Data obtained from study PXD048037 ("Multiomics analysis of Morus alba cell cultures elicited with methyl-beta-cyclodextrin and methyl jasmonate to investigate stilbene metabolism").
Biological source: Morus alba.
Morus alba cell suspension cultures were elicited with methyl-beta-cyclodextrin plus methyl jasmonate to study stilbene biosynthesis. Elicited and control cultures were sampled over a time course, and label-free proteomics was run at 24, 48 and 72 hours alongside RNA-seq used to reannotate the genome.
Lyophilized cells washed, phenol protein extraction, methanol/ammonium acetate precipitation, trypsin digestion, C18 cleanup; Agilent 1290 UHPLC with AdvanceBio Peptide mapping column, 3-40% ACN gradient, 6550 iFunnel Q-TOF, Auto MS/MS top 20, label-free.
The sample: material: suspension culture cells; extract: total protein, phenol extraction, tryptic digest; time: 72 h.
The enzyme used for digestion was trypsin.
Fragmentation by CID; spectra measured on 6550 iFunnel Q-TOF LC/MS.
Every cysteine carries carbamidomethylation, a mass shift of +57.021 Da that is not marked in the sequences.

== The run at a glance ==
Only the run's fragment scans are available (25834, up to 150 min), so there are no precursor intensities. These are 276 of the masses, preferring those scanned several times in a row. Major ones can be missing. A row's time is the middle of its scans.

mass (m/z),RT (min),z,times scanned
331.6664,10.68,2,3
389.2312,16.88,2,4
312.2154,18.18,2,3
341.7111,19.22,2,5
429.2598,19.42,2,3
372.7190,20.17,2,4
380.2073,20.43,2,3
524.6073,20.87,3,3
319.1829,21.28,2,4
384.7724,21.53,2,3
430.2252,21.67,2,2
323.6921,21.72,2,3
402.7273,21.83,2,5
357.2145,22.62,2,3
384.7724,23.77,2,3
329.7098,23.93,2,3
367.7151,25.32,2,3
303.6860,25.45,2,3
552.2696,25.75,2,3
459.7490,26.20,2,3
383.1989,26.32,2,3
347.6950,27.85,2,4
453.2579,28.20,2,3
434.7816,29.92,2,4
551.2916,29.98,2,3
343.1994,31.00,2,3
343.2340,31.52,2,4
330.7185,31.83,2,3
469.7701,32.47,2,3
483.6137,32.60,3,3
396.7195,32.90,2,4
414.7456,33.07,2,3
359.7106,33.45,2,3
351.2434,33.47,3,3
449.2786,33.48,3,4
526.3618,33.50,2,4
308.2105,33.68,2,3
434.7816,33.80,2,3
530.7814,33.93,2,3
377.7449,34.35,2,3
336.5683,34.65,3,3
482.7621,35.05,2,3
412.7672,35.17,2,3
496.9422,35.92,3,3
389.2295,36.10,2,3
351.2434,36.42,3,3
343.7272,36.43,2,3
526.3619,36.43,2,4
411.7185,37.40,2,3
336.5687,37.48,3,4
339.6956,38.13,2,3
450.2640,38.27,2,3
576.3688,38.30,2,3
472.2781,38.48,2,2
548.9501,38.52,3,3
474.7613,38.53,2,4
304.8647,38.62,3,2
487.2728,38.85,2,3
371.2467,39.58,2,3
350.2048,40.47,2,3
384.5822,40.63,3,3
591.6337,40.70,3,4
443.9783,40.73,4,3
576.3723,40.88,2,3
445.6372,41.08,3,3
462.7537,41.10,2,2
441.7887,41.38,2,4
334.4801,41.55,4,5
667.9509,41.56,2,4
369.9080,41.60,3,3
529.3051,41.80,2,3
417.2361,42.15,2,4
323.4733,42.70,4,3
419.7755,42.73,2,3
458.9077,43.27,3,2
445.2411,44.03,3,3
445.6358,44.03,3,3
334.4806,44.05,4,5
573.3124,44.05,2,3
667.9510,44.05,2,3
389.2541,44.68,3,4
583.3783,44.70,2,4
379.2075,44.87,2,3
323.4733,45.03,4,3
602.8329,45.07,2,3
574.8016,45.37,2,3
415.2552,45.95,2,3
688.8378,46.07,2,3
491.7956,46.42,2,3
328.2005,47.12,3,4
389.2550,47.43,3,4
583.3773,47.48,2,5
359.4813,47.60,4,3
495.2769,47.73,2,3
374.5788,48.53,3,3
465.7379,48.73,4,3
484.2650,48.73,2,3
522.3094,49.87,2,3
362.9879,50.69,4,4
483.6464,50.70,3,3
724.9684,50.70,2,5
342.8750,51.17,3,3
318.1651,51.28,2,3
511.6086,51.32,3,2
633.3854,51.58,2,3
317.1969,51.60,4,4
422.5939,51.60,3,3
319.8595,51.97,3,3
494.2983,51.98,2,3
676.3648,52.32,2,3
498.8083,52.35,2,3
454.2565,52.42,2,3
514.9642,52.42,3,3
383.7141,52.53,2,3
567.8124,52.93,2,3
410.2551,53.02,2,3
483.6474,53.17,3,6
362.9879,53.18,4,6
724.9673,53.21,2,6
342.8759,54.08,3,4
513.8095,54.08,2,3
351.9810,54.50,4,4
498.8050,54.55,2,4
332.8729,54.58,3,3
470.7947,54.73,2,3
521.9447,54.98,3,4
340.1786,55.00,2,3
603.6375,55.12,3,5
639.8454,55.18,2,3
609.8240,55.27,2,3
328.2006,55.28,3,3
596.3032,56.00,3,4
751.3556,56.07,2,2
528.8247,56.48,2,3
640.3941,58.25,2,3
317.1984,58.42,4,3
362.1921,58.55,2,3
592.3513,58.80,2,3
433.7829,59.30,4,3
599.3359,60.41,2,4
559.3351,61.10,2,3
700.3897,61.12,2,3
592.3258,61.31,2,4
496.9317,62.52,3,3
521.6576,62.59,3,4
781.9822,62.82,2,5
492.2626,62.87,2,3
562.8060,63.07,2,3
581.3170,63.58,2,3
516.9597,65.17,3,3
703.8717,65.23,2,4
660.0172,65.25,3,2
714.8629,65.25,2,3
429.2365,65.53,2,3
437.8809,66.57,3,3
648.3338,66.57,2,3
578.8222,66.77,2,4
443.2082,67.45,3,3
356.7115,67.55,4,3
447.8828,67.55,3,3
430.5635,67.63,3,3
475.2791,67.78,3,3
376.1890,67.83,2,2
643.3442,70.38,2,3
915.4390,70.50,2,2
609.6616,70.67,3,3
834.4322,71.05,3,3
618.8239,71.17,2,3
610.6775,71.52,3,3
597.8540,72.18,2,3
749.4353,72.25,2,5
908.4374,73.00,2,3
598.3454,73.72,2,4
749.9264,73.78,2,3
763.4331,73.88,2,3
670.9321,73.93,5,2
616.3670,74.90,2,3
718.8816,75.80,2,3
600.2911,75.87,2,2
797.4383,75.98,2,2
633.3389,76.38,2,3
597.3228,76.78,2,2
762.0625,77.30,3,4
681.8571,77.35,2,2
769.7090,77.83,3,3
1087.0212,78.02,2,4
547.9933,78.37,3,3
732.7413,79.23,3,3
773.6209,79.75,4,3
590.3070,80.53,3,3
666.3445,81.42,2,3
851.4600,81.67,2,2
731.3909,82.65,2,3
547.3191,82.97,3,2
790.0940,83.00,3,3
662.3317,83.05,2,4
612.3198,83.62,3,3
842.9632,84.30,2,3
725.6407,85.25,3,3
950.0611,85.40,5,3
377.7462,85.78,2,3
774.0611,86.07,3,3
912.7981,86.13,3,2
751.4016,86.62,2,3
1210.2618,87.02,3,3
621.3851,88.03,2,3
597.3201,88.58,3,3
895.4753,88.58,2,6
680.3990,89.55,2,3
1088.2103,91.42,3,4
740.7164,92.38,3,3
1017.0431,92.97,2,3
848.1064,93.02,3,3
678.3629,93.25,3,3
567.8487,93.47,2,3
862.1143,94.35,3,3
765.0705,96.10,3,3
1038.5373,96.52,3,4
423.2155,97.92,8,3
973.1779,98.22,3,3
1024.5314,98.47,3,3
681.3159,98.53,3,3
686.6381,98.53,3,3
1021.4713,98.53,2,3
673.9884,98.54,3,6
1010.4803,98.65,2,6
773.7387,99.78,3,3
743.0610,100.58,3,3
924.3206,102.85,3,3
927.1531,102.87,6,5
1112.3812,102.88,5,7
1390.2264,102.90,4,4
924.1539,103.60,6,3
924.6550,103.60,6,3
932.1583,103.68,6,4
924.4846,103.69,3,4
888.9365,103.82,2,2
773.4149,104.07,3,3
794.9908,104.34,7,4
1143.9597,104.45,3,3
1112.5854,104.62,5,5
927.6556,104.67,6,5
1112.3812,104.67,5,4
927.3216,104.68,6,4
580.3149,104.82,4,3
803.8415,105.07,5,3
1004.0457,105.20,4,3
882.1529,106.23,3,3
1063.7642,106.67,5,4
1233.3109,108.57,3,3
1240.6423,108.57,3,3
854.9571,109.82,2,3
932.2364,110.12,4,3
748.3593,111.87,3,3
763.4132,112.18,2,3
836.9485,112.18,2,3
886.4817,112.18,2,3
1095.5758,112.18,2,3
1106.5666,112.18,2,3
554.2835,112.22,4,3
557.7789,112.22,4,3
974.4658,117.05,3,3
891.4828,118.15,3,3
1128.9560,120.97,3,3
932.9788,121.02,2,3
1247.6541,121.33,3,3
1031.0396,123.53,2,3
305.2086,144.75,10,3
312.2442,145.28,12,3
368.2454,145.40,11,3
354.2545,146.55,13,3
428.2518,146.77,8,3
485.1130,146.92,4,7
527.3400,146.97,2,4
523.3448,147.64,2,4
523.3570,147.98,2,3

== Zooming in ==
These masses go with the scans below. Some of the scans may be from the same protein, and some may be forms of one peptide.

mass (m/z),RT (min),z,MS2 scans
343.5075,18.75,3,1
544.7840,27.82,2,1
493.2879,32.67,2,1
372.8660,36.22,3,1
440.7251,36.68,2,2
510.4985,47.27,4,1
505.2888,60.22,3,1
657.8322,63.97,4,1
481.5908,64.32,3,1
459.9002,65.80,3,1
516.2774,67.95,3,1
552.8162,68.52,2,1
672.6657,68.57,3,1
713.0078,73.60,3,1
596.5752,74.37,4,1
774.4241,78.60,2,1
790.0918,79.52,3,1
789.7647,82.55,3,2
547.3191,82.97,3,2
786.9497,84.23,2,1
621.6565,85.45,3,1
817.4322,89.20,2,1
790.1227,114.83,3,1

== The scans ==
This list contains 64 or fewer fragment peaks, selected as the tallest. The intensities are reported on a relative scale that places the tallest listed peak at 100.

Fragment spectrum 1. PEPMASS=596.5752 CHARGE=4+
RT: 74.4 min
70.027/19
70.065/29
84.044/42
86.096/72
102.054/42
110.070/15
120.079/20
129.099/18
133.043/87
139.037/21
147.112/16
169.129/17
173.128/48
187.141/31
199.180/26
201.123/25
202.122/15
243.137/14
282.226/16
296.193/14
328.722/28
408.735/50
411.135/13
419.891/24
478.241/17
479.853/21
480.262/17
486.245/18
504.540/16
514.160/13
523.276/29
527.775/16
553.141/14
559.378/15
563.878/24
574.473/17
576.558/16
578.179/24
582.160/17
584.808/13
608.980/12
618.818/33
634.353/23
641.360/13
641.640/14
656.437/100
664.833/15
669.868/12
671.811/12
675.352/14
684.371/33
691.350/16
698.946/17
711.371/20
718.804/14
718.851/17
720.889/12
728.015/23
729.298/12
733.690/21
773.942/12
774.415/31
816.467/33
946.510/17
Peak labels: 147.112 (y1 +K); 559.378 (y5); 656.437 (y6 +P); 328.722 (y6^2); 816.467 (y7 +C); 408.735 (y7^2); 478.241 (b9^2); 527.775 (b10^2 +V); 684.371 (b13^2 +ISL); 618.818 (b12-H2O^2); 711.371 (b14-NH3^2); 199.180 (a2); 70.065 (immonium P); 84.044 (immonium E-H2O); 86.096 (immonium L/I); 102.054 (immonium E); 110.070 (immonium H); 133.043 (immonium C(cam))
Assignment: LIM(ox)GSVSNHVISLAECPVTIVK - 90%

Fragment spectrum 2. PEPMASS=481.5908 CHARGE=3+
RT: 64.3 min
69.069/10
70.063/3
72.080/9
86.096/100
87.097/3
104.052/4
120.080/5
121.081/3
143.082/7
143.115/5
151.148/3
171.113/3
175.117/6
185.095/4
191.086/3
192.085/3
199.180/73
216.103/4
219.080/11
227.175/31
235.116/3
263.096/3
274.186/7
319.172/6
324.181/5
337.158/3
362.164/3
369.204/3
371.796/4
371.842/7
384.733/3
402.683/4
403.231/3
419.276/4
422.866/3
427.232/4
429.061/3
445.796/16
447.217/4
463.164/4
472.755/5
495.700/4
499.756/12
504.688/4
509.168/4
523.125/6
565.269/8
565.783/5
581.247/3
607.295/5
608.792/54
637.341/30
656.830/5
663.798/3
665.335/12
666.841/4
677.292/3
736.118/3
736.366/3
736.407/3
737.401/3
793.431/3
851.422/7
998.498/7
Peak labels: 175.117 (y1 +R); 274.186 (y2 +V); 403.231 (y3 +E); 637.341 (y5 +PH); 319.172 (y5^2); 736.407 (y6 +V); 851.422 (y7 +D); 998.498 (y8 +F); 499.756 (y8^2); 565.269 (y9^2 +M); 608.792 (y10^2 +S); 665.335 (y11^2 +L); 227.175 (b2 +IL); 656.830 (y11-NH3^2); 427.232 (b4-H2O); 199.180 (a2); 191.086 (int SM-CO); 219.080 (int SM); 235.116 (int PH); 70.063 (immonium P); 72.080 (immonium V); 86.096 (immonium L/I); 104.052 (immonium M); 120.080 (immonium F)
Assignment: ILSMFDVPHEVR - 90%

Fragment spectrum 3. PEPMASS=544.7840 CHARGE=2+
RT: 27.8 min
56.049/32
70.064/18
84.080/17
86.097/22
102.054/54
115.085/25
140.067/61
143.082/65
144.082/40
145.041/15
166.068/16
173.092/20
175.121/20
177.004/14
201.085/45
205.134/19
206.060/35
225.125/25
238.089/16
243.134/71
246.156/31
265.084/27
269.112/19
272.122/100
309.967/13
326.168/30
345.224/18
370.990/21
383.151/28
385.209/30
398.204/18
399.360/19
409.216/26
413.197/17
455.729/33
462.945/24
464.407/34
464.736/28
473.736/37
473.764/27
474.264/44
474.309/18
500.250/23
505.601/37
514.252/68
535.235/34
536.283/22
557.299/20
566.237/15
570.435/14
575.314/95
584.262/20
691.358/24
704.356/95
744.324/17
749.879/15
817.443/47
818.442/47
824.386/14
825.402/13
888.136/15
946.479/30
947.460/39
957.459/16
Peak labels: 175.121 (y1 +R); 246.156 (y2 +A); 345.224 (y3 +V); 474.264 (y4 +E); 575.314 (y5 +T); 704.356 (y6 +E); 817.443 (y7 +L); 409.216 (y7^2); 946.479 (y8 +E); 143.082 (b2 +AA); 272.122 (b3 +E); 385.209 (b4 +L); 514.252 (b5 +E); 557.299 (y5-H2O); 464.736 (y8-H2O^2); 500.250 (y9-H2O^2); 825.402 (b8-H2O); 115.085 (a2); 173.092 (int AE-CO); 201.085 (int AE); 225.125 (int EL-H2O); 243.134 (int EL); 86.097 (immonium L/I); 102.054 (immonium E); 818.442 (y7 13C)
Assignment: AAELETEVAR - 99%

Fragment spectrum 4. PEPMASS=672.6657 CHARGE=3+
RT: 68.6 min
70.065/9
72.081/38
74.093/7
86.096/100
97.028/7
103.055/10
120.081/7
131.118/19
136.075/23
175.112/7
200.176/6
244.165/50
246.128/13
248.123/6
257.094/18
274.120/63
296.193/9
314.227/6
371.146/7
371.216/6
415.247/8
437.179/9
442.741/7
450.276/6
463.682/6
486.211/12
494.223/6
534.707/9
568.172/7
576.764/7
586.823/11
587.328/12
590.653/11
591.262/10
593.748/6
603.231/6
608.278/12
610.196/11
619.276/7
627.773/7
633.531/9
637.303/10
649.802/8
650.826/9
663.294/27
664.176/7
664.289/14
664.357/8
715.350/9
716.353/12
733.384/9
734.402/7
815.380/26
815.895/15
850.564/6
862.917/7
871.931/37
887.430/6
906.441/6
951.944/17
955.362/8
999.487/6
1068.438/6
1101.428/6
Peak labels: 450.276 (y3 +FKR); 999.487 (y8); 650.826 (y11^2 +STI); 715.350 (y12^2 +E); 871.931 (y15^2 +VE(me)A); 951.944 (y16^2 +C); 274.120 (b2 +IC); 862.917 (y15-H2O^2); 246.128 (a2); 72.081 (immonium V); 86.096 (immonium L/I); 120.081 (immonium F); 136.075 (immonium Y)
Assignment: ICVE(me)AESTIDYGDVFKR - 30%

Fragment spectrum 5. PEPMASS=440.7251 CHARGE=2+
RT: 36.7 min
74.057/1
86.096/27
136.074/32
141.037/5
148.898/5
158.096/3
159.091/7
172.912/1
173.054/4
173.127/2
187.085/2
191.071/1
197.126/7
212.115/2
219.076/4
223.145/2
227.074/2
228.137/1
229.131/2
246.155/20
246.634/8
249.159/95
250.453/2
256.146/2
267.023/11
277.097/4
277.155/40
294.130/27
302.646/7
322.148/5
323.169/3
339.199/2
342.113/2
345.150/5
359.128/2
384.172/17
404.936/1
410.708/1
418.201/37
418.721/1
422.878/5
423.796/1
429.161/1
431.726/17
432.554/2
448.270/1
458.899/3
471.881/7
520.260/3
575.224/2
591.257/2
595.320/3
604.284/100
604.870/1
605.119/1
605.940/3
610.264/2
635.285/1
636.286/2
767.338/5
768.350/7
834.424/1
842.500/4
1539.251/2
Peak labels: 246.155 (y2 +AR); 418.201 (y4 +GD); 604.284 (y5 +W); 302.646 (y5^2); 767.338 (y6 +Y); 384.172 (y6^2); 277.155 (b2 +IY); 520.260 (b4 +WG); 635.285 (b5 +D); 229.131 (y2-NH3); 294.130 (y5-NH3^2); 249.159 (a2); 173.054 (int GD); 86.096 (immonium L/I); 136.074 (immonium Y); 159.091 (immonium W)
Assignment: IYWGDAR - 90%

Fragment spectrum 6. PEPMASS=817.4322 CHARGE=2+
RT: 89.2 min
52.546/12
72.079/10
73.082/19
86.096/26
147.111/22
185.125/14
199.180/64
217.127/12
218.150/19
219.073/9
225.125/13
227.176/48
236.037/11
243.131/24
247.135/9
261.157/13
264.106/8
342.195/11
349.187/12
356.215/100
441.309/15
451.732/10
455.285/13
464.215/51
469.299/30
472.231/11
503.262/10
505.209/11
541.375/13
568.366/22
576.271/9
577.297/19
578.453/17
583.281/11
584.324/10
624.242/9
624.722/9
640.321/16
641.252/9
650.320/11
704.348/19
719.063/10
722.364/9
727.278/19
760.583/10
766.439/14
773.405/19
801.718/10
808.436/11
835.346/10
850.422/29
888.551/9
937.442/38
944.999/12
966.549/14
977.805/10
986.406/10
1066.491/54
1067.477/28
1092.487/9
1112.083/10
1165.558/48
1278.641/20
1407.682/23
Peak labels: 147.111 (y1 +K); 218.150 (y2 +A); 349.187 (y3 +M); 464.215 (y4 +D); 577.297 (y5 +I); 850.422 (y7 +CI); 937.442 (y8 +S); 1066.491 (y9 +E); 1165.558 (y10 +V); 583.281 (y10^2); 1278.641 (y11 +L); 1407.682 (y12 +Q(deam)); 704.348 (y12^2); 227.176 (b2 +IL); 356.215 (b3 +Q(deam)); 469.299 (b4 +L); 568.366 (b5 +V); 766.439 (b7-H2O); 199.180 (a2); 808.436 (precursor-H2O^2); 243.131 (int LQ(deam)); 455.285 (int LQ(deam)LV); 72.079 (immonium V); 86.096 (immonium L/I)
Assignment: ILQ(deam)LVESCIIDMAK - 99%

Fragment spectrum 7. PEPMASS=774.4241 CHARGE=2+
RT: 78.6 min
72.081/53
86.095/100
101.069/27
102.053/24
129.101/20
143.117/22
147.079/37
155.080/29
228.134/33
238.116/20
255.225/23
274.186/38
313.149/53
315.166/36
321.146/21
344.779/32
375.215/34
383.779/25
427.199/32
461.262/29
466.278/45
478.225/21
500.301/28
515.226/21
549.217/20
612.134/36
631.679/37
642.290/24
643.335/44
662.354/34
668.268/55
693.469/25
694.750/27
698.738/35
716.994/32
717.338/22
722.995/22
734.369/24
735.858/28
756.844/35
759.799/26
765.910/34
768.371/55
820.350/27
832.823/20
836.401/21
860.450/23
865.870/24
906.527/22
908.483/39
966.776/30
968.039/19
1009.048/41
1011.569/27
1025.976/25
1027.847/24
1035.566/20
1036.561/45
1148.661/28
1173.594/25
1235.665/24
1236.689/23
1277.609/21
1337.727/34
Peak labels: 375.215 (y3 +VEK); 906.527 (y8); 1035.566 (y9 +E); 1148.661 (y10 +I); 1235.665 (y11 +S); 155.080 (b2 +GP); 313.149 (b4 +GT); 1173.594 (b12); 129.101 (y1-H2O); 765.910 (precursor-NH3^2); 72.081 (immonium V); 86.095 (immonium L/I)
Assignment: GPGTSIEFSLAIVEK - 90%

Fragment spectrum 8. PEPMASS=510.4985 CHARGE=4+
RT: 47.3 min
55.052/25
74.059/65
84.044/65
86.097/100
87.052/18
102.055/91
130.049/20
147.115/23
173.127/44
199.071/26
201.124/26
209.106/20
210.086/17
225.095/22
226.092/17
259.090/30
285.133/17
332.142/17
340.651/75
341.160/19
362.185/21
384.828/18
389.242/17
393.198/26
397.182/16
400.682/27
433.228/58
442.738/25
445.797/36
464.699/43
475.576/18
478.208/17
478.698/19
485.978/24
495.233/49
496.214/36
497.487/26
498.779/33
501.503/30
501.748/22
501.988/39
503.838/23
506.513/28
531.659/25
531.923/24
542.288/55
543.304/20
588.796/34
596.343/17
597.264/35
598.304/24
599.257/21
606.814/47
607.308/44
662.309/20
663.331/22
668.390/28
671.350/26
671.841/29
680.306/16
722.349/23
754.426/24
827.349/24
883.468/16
Peak labels: 147.115 (y1 +K); 74.059 (y1^2); 596.343 (y5); 754.426 (y7 +SA); 883.468 (y8 +E); 498.779 (y9^2 +L); 542.288 (y10^2 +S); 606.814 (y11^2 +E); 496.214 (b5); 597.264 (b6 +T); 827.349 (b8 +TE); 478.698 (b9^2 +E); 201.124 (y2-NH3); 433.228 (y8-H2O^2); 598.304 (y11-NH3^2); 478.208 (b5-H2O); 680.306 (b7-H2O); 340.651 (b7-H2O^2); 332.142 (int ETT); 84.044 (immonium E-H2O); 86.097 (immonium L/I); 102.055 (immonium E)
Assignment: ASHAETTEESLESAIQHAK - 99%

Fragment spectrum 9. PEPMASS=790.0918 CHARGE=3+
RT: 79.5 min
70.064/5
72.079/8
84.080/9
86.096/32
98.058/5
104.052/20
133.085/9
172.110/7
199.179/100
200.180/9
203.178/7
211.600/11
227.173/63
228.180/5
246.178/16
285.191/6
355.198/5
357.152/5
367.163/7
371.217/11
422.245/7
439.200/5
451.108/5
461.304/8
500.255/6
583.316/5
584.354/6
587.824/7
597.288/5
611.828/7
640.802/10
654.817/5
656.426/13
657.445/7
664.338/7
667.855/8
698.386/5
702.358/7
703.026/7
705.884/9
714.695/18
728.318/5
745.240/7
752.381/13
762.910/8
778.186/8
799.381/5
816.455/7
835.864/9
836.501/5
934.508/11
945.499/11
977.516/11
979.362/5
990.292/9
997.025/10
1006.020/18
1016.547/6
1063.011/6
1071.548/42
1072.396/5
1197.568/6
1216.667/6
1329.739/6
Peak labels: 246.178 (y2 +VK); 656.426 (y6); 816.455 (y7 +C); 945.499 (y8 +E); 1016.547 (y9 +A); 1216.667 (y11 +SL); 1329.739 (y12 +I); 977.516 (y18^2); 1006.020 (y19^2 +G); 1071.548 (y20^2 +M); 714.695 (y20^3); 227.173 (b2 +LI); 500.255 (y9-NH3^2); 997.025 (y19-H2O^2); 1063.011 (y20-NH3^2); 583.316 (b6-H2O); 667.855 (b13-H2O^2); 199.179 (a2); 70.064 (immonium P); 72.079 (immonium V); 84.080 (immonium K-NH3); 86.096 (immonium L/I); 104.052 (immonium M)
Assignment: LIMGSVSN(deam)HVISLAECPVTIVK - 85%

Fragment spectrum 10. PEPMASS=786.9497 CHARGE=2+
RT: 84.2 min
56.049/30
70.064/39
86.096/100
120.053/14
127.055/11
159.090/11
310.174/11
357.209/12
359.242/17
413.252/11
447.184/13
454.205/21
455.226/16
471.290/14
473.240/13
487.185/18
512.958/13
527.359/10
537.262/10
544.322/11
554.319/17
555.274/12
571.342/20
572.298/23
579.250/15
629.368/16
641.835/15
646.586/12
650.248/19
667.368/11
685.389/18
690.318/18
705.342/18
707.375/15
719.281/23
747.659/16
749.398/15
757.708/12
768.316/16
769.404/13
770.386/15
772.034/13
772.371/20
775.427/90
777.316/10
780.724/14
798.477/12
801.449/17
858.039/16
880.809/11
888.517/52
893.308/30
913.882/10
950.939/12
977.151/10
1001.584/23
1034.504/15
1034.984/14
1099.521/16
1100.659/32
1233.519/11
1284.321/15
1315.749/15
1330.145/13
Peak labels: 359.242 (y3 +LAR); 775.427 (y7); 888.517 (y8 +I); 1001.584 (y9 +L); 1100.659 (y10 +V); 1315.749 (y12 +SQ); 473.240 (b5); 572.298 (b6 +V); 685.389 (b7 +L); 798.477 (b8 +I); 455.226 (b5-H2O); 555.274 (b6-NH3); 667.368 (b7-H2O); 86.096 (immonium L/I)
Assignment: SGLSQVLISTDLLAR - 90%

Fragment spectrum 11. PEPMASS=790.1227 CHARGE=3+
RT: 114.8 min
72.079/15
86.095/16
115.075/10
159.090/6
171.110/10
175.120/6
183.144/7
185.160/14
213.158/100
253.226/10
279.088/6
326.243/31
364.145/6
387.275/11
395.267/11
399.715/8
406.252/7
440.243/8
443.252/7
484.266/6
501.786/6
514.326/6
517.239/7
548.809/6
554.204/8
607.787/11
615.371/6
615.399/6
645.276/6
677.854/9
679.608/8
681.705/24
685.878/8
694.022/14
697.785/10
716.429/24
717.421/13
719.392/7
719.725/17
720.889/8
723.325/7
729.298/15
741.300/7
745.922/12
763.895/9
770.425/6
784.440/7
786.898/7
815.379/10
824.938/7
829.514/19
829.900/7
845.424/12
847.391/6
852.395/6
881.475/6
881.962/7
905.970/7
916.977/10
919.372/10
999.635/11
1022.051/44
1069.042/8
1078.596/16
Peak labels: 175.120 (y1 +R); 387.275 (y3 +VL); 615.371 (y5 +ID); 716.429 (y6 +T); 829.514 (y7 +I); 999.635 (y9 +AV); 881.475 (y16^2); 916.977 (y17^2 +A); 1022.051 (y19^2 +PI); 681.705 (y19^3); 1078.596 (y20^2 +L); 213.158 (b2 +VL); 326.243 (b3 +L); 406.252 (y7-H2O^2); 784.440 (precursor-NH3^3); 395.267 (int LPIA); 443.252 (int ITID); 72.079 (immonium V); 86.095 (immonium L/I)
Assignment: VLLPIANGTEPIEAVITIDVLR, carrying a sodium ion in place of a proton (+21.982 Da) at an undetermined site - 40%

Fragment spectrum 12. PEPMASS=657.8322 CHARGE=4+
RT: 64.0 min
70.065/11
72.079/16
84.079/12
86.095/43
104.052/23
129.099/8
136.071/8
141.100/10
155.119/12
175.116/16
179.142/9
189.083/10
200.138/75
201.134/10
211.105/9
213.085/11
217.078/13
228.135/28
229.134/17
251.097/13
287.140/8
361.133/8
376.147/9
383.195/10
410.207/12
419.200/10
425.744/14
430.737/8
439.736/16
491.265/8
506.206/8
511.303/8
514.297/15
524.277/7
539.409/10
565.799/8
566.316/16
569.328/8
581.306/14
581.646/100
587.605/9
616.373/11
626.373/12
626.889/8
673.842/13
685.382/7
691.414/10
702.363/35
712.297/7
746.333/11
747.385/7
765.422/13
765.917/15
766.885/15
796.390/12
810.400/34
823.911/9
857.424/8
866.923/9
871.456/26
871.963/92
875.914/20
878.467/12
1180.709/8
Peak labels: 175.116 (y1 +R); 616.373 (y5); 565.799 (y10^2); 673.842 (y12^2 +SE); 702.363 (y13^2 +G); 766.885 (y14^2 +E); 810.400 (y15^2 +S); 875.914 (y16^2 +M); 796.390 (y22^3); 878.467 (b8); 439.736 (b8^2); 200.138 (y3-NH3^2); 866.923 (y16-H2O^2); 430.737 (b8-H2O^2); 361.133 (int SEGS); 72.079 (immonium V); 84.079 (immonium K-NH3); 86.095 (immonium L/I); 104.052 (immonium M)
Assignment: LQHDLISAMSEGSEANSE(me)VAELKR - 25%; LQHDLISAMSEGSE(me)ANSEVAELKR - 10%
The fragments leave the site open.

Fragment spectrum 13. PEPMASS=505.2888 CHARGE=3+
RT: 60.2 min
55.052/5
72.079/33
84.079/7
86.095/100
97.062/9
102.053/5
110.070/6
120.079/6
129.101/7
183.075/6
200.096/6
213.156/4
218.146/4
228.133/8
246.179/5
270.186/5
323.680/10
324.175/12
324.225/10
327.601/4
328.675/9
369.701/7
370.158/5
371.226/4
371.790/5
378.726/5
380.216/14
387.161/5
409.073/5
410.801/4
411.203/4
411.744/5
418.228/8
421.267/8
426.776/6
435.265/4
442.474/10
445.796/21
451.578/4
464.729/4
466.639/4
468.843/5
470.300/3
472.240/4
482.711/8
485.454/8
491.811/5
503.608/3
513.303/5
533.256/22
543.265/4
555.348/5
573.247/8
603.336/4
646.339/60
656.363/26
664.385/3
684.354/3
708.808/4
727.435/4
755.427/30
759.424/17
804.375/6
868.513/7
Peak labels: 218.146 (y2 +AK); 418.228 (y4 +EA); 533.256 (y5 +D); 646.339 (y6 +L); 759.424 (y7 +I); 380.216 (y7^2); 470.300 (b4); 656.363 (b6 +AD); 755.427 (b7 +V); 868.513 (b8 +I); 129.101 (y1-H2O); 324.225 (b3-NH3); 369.701 (b7-NH3^2); 727.435 (a7); 371.226 (int KLE); 72.079 (immonium V); 84.079 (immonium K-NH3); 86.095 (immonium L/I)
Assignment: VKLEADVILDEAAK - 99%

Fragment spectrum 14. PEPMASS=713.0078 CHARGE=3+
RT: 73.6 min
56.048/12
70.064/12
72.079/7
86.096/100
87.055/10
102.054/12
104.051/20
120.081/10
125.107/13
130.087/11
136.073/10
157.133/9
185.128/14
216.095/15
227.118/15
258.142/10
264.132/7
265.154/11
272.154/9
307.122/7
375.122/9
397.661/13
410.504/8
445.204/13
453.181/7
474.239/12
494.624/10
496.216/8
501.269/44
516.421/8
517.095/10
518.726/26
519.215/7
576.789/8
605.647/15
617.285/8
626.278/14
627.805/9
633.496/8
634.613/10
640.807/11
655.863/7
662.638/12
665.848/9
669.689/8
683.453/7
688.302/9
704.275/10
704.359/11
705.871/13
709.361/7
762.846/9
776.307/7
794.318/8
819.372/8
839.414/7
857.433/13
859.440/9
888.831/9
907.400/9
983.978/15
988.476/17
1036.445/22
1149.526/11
Peak labels: 501.269 (y4); 857.433 (y7 +ENL); 988.476 (y8 +M); 794.318 (b6); 397.661 (b6^2); 907.400 (b7 +I); 1036.445 (b8 +E); 518.726 (b8^2); 1149.526 (b9 +I); 130.087 (y1-NH3); 258.142 (y2-H2O); 839.414 (y7-H2O); 776.307 (b6-H2O); 445.204 (b7-H2O^2); 70.064 (immonium P); 86.096 (immonium L/I); 87.055 (immonium N); 102.054 (immonium E); 104.051 (immonium M); 120.081 (immonium F)
Assignment: RNDCFTIEIMENLPQEK - 90%

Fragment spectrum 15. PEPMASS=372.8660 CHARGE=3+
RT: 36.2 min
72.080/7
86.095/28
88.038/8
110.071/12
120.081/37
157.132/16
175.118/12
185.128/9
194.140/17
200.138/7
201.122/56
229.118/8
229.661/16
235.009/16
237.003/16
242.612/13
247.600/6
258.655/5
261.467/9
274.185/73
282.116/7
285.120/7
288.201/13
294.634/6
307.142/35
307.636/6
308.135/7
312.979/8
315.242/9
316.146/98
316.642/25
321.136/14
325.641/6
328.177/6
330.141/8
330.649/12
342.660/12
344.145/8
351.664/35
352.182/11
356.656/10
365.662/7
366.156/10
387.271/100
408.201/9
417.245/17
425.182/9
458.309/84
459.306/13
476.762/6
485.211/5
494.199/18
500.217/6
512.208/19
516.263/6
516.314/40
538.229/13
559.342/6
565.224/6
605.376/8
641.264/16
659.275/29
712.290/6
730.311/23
Peak labels: 175.118 (y1 +R); 274.185 (y2 +V); 387.271 (y3 +L); 194.140 (y3^2); 458.309 (y4 +A); 229.661 (y4^2); 605.376 (y5 +F); 282.116 (b3 +SGH); 512.208 (b5 +ET); 659.275 (b6 +F); 330.141 (b6^2); 730.311 (b7 +A); 365.662 (b7^2); 494.199 (b5-H2O); 247.600 (b5-H2O^2); 641.264 (b6-H2O); 321.136 (b6-H2O^2); 356.656 (b7-H2O^2); 157.132 (int AL-CO); 185.128 (int AL); 72.080 (immonium V); 86.095 (immonium L/I); 110.071 (immonium H); 120.081 (immonium F)
Assignment: SGHETFALVR - 99%

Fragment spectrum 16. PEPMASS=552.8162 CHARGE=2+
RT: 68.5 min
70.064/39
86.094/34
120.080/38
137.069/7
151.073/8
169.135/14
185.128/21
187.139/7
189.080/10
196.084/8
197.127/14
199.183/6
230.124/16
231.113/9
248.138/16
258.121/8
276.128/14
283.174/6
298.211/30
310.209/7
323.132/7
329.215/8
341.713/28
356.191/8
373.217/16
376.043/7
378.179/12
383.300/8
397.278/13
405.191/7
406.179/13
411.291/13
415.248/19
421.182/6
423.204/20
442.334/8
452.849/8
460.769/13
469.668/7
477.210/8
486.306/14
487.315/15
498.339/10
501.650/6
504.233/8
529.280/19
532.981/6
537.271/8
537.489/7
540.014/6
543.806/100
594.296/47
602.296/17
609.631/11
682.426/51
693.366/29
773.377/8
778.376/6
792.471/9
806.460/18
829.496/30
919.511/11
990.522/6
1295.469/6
Peak labels: 373.217 (y3 +PTR); 486.306 (y4 +L); 682.426 (y6 +PV); 341.713 (y6^2); 829.496 (y7 +F); 415.248 (y7^2); 423.204 (b3 +QFF); 356.191 (y3-NH3); 258.121 (b2-H2O); 405.191 (b3-H2O); 406.179 (b3-NH3); 602.296 (b5-NH3); 248.138 (a2); 543.806 (precursor-H2O^2); 169.135 (int PV-CO); 197.127 (int PV); 70.064 (immonium P); 86.094 (immonium L/I); 120.080 (immonium F)
Assignment: QFFPVLPTR - 95%

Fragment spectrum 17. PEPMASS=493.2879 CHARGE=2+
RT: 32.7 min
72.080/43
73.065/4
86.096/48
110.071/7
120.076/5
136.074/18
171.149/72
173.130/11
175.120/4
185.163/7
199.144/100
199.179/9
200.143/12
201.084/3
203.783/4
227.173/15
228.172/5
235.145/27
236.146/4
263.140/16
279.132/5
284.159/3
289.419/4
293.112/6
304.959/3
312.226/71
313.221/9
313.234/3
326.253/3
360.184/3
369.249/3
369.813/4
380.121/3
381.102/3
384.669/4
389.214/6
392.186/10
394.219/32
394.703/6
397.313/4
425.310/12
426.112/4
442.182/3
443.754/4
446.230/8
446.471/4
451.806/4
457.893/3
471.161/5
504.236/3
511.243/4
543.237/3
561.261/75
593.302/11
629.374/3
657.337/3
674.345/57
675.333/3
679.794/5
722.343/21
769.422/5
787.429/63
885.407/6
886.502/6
Peak labels: 389.214 (y4); 504.236 (y5 +D); 561.261 (y6 +G); 674.345 (y7 +L); 787.429 (y8 +I); 394.219 (y8^2); 886.502 (y9 +V); 443.754 (y9^2); 199.144 (b2 +VV); 312.226 (b3 +I); 425.310 (b4 +L); 769.422 (y8-H2O); 171.149 (a2); 397.313 (a4); 199.179 (int IL-CO); 227.173 (int IL); 72.080 (immonium V); 86.096 (immonium L/I)
Assignment: VVILGDGNAK - 99%

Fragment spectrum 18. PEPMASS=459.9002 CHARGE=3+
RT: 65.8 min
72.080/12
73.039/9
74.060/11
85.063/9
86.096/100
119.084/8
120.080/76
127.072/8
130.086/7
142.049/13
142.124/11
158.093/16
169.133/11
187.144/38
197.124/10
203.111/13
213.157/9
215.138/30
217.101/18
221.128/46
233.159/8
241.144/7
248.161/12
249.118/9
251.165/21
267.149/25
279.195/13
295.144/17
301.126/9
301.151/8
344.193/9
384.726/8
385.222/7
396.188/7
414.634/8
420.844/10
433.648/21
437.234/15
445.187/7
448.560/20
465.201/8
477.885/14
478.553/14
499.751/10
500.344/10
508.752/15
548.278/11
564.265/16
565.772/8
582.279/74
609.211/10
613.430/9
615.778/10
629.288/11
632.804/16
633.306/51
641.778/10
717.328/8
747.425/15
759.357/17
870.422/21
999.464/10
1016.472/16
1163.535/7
Peak labels: 74.060 (y1^2 +K); 248.161 (y2 +T); 385.222 (y3 +H); 548.278 (y4 +Y); 1016.472 (y8); 508.752 (y8^2); 1163.535 (y9 +F); 582.279 (y9^2); 632.804 (y10^2 +T); 215.138 (b2 +IT); 565.772 (b9^2); 130.086 (y1-NH3); 999.464 (y8-NH3); 344.193 (b3-H2O); 187.144 (a2); 267.149 (int FF-CO); 295.144 (int FF); 86.096 (immonium L/I); 120.080 (immonium F)
Assignment: ITFFSSFYHTK - 99%

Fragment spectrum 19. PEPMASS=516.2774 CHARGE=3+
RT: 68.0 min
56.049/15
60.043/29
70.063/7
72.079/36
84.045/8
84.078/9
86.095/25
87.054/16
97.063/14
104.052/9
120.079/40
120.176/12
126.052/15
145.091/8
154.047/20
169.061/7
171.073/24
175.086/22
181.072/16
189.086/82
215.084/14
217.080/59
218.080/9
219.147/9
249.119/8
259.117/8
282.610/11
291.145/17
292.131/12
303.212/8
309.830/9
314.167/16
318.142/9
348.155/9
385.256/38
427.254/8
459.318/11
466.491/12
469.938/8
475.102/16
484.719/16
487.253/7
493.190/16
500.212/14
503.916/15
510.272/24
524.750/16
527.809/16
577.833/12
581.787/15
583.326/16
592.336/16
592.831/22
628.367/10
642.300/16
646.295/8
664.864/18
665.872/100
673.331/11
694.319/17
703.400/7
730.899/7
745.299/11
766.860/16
Peak labels: 385.256 (y3 +PLR); 628.367 (y5 +KD); 527.809 (y9^2); 592.336 (y10^2 +E); 665.872 (y11^2 +F); 217.080 (b2 +SE); 493.190 (b4 +FE); 581.787 (b10^2); 583.326 (y10-H2O^2); 189.086 (a2); 510.272 (precursor-H2O^3); 314.167 (int EAI); 348.155 (int FEA); 427.254 (int EAIL); 60.043 (immonium S); 70.063 (immonium P); 84.045 (immonium E-H2O); 86.095 (immonium L/I); 120.079 (immonium F)
Assignment: SEFEAILEKDPLR - 90%

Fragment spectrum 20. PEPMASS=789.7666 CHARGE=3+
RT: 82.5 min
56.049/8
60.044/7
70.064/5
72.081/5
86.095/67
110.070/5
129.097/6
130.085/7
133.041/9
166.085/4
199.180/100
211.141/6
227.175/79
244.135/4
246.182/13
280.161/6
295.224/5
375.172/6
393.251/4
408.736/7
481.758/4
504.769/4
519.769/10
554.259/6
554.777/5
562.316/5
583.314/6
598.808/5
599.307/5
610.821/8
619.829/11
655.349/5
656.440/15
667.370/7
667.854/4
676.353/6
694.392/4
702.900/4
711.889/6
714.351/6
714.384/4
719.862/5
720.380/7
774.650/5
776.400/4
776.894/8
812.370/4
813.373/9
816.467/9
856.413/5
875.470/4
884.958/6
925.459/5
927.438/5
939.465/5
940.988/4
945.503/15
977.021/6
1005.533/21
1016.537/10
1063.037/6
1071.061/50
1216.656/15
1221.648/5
Against scan 9, the neutral mass is about 0.98 Da lighter. Recurring here: scan 9's b2, y2, y6, y7, y8, y9 and y11. Shifted by that mass, divided by the ion's charge: scan 9's y18^2 to 977.021, y19^2 to 1005.533, y20^2 to 1071.061.
Peak labels: 246.182 (y2 +VK); 656.440 (y6); 816.467 (y7 +C); 408.736 (y7^2); 945.503 (y8 +E); 1016.537 (y9 +A); 1216.656 (y11 +SL); 977.021 (y18^2); 1005.533 (y19^2 +G); 1071.061 (y20^2 +M); 227.175 (b2 +LI); 939.465 (b9); 519.769 (b10^2 +V); 619.829 (b12^2 +IS); 711.889 (b14^2 +LA); 776.400 (b15^2 +E); 856.413 (b16^2 +C); 130.085 (y1-NH3); 875.470 (y16-NH3^2); 610.821 (b12-H2O^2); 667.370 (b13-H2O^2); 667.854 (b13-NH3^2); 199.180 (a2); 60.044 (immonium S); 70.064 (immonium P); 72.081 (immonium V); 86.095 (immonium L/I); 110.070 (immonium H); 133.041 (immonium C(cam))
Assignment: LIMGSVSNHVISLAECPVTIVK - 99%

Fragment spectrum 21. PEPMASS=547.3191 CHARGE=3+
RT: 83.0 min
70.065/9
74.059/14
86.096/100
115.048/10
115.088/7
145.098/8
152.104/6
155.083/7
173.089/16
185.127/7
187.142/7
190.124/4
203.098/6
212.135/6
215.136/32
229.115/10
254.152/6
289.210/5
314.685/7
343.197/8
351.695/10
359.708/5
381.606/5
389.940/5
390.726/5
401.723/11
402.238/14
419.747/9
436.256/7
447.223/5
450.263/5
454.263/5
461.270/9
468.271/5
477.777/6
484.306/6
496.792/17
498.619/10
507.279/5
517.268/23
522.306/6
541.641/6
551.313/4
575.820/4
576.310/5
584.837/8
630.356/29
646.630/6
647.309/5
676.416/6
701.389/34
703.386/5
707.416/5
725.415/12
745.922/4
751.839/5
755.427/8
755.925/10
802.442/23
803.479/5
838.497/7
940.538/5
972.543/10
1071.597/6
Peak labels: 74.059 (y1^2 +K); 802.442 (y6); 401.723 (y6^2); 215.136 (b2 +IT); 484.306 (b5 +IVG); 838.497 (b9); 187.142 (a2); 541.641 (precursor-NH3^3); 70.065 (immonium P); 86.096 (immonium L/I)
Assignment: ITIVGGSIPERVRDK - 85%

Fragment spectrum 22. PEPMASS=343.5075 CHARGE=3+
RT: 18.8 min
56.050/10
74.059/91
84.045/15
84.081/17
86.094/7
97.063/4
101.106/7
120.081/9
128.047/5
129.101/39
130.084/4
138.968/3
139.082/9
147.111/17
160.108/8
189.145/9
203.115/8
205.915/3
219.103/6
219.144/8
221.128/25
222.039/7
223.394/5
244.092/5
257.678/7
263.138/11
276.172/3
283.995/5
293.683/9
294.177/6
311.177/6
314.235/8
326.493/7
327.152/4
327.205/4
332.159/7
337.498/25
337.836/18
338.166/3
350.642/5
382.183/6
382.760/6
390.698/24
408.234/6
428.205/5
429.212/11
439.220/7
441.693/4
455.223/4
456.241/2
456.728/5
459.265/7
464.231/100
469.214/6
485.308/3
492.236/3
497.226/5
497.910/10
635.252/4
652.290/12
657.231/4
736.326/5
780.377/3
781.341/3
Peak labels: 147.111 (y1 +K); 74.059 (y1^2); 294.177 (y2 +F); 652.290 (y5 +DEN); 780.377 (y6 +K); 390.698 (y6^2); 464.231 (y7^2 +F); 492.236 (b4); 441.693 (b7^2 +ENF); 129.101 (y1-H2O); 130.084 (y1-NH3); 139.082 (y2-NH3^2); 635.252 (y5-NH3); 382.183 (y6-NH3^2); 455.223 (y7-H2O^2); 221.128 (a2); 337.498 (precursor-H2O^3); 337.836 (precursor-NH3^3); 244.092 (int EN); 84.045 (immonium E-H2O); 84.081 (immonium K-NH3); 101.106 (immonium K); 120.081 (immonium F)
Assignment: TFKDENFK - 99%

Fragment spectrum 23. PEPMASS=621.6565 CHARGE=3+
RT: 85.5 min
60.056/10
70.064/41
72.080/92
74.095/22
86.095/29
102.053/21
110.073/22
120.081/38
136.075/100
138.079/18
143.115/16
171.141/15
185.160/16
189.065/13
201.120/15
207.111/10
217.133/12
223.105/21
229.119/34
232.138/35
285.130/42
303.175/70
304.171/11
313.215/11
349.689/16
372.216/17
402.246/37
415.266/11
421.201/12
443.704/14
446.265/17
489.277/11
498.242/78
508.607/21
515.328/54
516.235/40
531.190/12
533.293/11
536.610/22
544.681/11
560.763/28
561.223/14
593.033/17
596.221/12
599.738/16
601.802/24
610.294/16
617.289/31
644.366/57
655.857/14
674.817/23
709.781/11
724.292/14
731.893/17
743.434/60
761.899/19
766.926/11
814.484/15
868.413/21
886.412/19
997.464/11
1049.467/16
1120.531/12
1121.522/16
Peak labels: 232.138 (y2 +GR); 303.175 (y3 +A); 402.246 (y4 +V); 515.328 (y5 +L); 644.366 (y6 +E); 743.434 (y7 +V); 372.216 (y7^2); 814.484 (y8 +A); 489.277 (y9^2 +Y); 285.130 (b2 +HF); 498.242 (b4 +NV); 886.412 (b8); 443.704 (b8^2); 1049.467 (b9 +Y); 1120.531 (b10 +A); 560.763 (b10^2); 610.294 (b11^2 +V); 674.817 (b12^2 +E); 868.413 (b8-H2O); 516.235 (b9-H2O^2); 201.120 (int VE-CO); 229.119 (int VE); 70.064 (immonium P); 72.080 (immonium V); 86.095 (immonium L/I); 102.053 (immonium E); 110.073 (immonium H); 120.081 (immonium F); 136.075 (immonium Y)
Assignment: HFNVPFGSYAVELVAGR - 99%

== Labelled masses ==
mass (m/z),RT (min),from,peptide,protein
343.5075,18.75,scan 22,TFKDENFK,Peptidyl-prolyl cis-trans isomerase (W9QW97)
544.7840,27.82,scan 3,AAELETEVAR,Peroxisomal and mitochondrial division factor 2 (W9RHF1)
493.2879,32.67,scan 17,VVILGDGNAK,NmrA-like domain-containing protein (W9QRT5)
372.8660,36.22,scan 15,SGHETFALVR,NmrA-like domain-containing protein (W9QRT5)
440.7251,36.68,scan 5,IYWGDAR,UspA domain-containing protein (W9RS34)
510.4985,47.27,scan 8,ASHAETTEESLESAIQHAK,Pyruvate kinase (W9RZ26)
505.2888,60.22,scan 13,VKLEADVILDEAAK,DJ-1/PfpI domain-containing protein (W9S9W0)
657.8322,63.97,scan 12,LQHDLISAMSEGSEANSE(me)VAELKR (only a guess),"Peroxisomal and mitochondrial division factor 2 (W9RHF1), if the peptide is right"
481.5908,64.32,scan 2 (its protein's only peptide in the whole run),ILSMFDVPHEVR,phosphoribosylaminoimidazole carboxylase (W9RQT0) (rests on one peptide)
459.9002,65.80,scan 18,ITFFSSFYHTK,DUF642 domain-containing protein (W9RT32)
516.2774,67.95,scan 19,SEFEAILEKDPLR,Uncharacterized protein (W9RSV6)
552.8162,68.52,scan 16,QFFPVLPTR,DUF642 domain-containing protein (W9RT32)
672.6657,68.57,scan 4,ICVE(me)AESTIDYGDVFKR (only a guess),"Pyruvate kinase (W9RZ26), if the peptide is right"
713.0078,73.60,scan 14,RNDCFTIEIMENLPQEK,Putative S-adenosylmethionine-dependent methyltransferase (W9QWN6)
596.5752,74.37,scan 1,LIM(ox)GSVSNHVISLAECPVTIVK,UspA domain-containing protein (W9RS34)
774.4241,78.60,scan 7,GPGTSIEFSLAIVEK,DJ-1/PfpI domain-containing protein (W9S9W0)
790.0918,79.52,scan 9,LIMGSVSN(deam)HVISLAECPVTIVK,UspA domain-containing protein (W9RS34)
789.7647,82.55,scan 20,LIMGSVSNHVISLAECPVTIVK,UspA domain-containing protein (W9RS34)
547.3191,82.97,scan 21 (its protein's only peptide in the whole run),ITIVGGSIPERVRDK,Omega-amidase NIT2-B (W9QPM2) (rests on one peptide)
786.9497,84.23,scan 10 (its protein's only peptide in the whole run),SGLSQVLISTDLLAR,RNA helicase (W9RX56) (rests on one peptide)
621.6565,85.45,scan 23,HFNVPFGSYAVELVAGR,DUF642 domain-containing protein (W9RT32)
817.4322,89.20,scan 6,ILQ(deam)LVESCIIDMAK,Putative S-adenosylmethionine-dependent methyltransferase (W9QWN6)
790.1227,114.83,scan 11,VLLPIANGTEPIEAVITIDVLR with a sodium ion in place of a proton (+21.982 Da) (unlocalised) (only a guess),"DJ-1/PfpI domain-containing protein (W9S9W0), if the peptide is right"

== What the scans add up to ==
- Scans 1, 5, 9 and 20: 2 peptides of UspA domain-containing protein (L484_023651, W9RS34, Morus notabilis). These scans cover residues 102-108 and 136-157 of its 164 residues.
- Scans 6 and 14: 2 peptides of Putative S-adenosylmethionine-dependent methyltransferase (L484_019320, W9QWN6, Morus notabilis). These scans cover residues 213-226 and 258-274 of its 349 residues.
- Scans 7 and 13: 2 peptides of DJ-1/PfpI domain-containing protein (L484_018673, W9S9W0, Morus notabilis). These scans cover residues 258-271 and 362-376 of its 395 residues. Scan 11 may belong here too.
- Scans 15 and 17: 2 peptides of NmrA-like domain-containing protein (L484_018564, W9QRT5, Morus notabilis). These scans cover residues 129-138 and 278-287 of its 410 residues.
- Scans 16, 18 and 23: 3 peptides of DUF642 domain-containing protein (L484_003208, W9RT32, Morus notabilis). These scans cover residues 193-201, 255-271 and 343-353 of its 376 residues.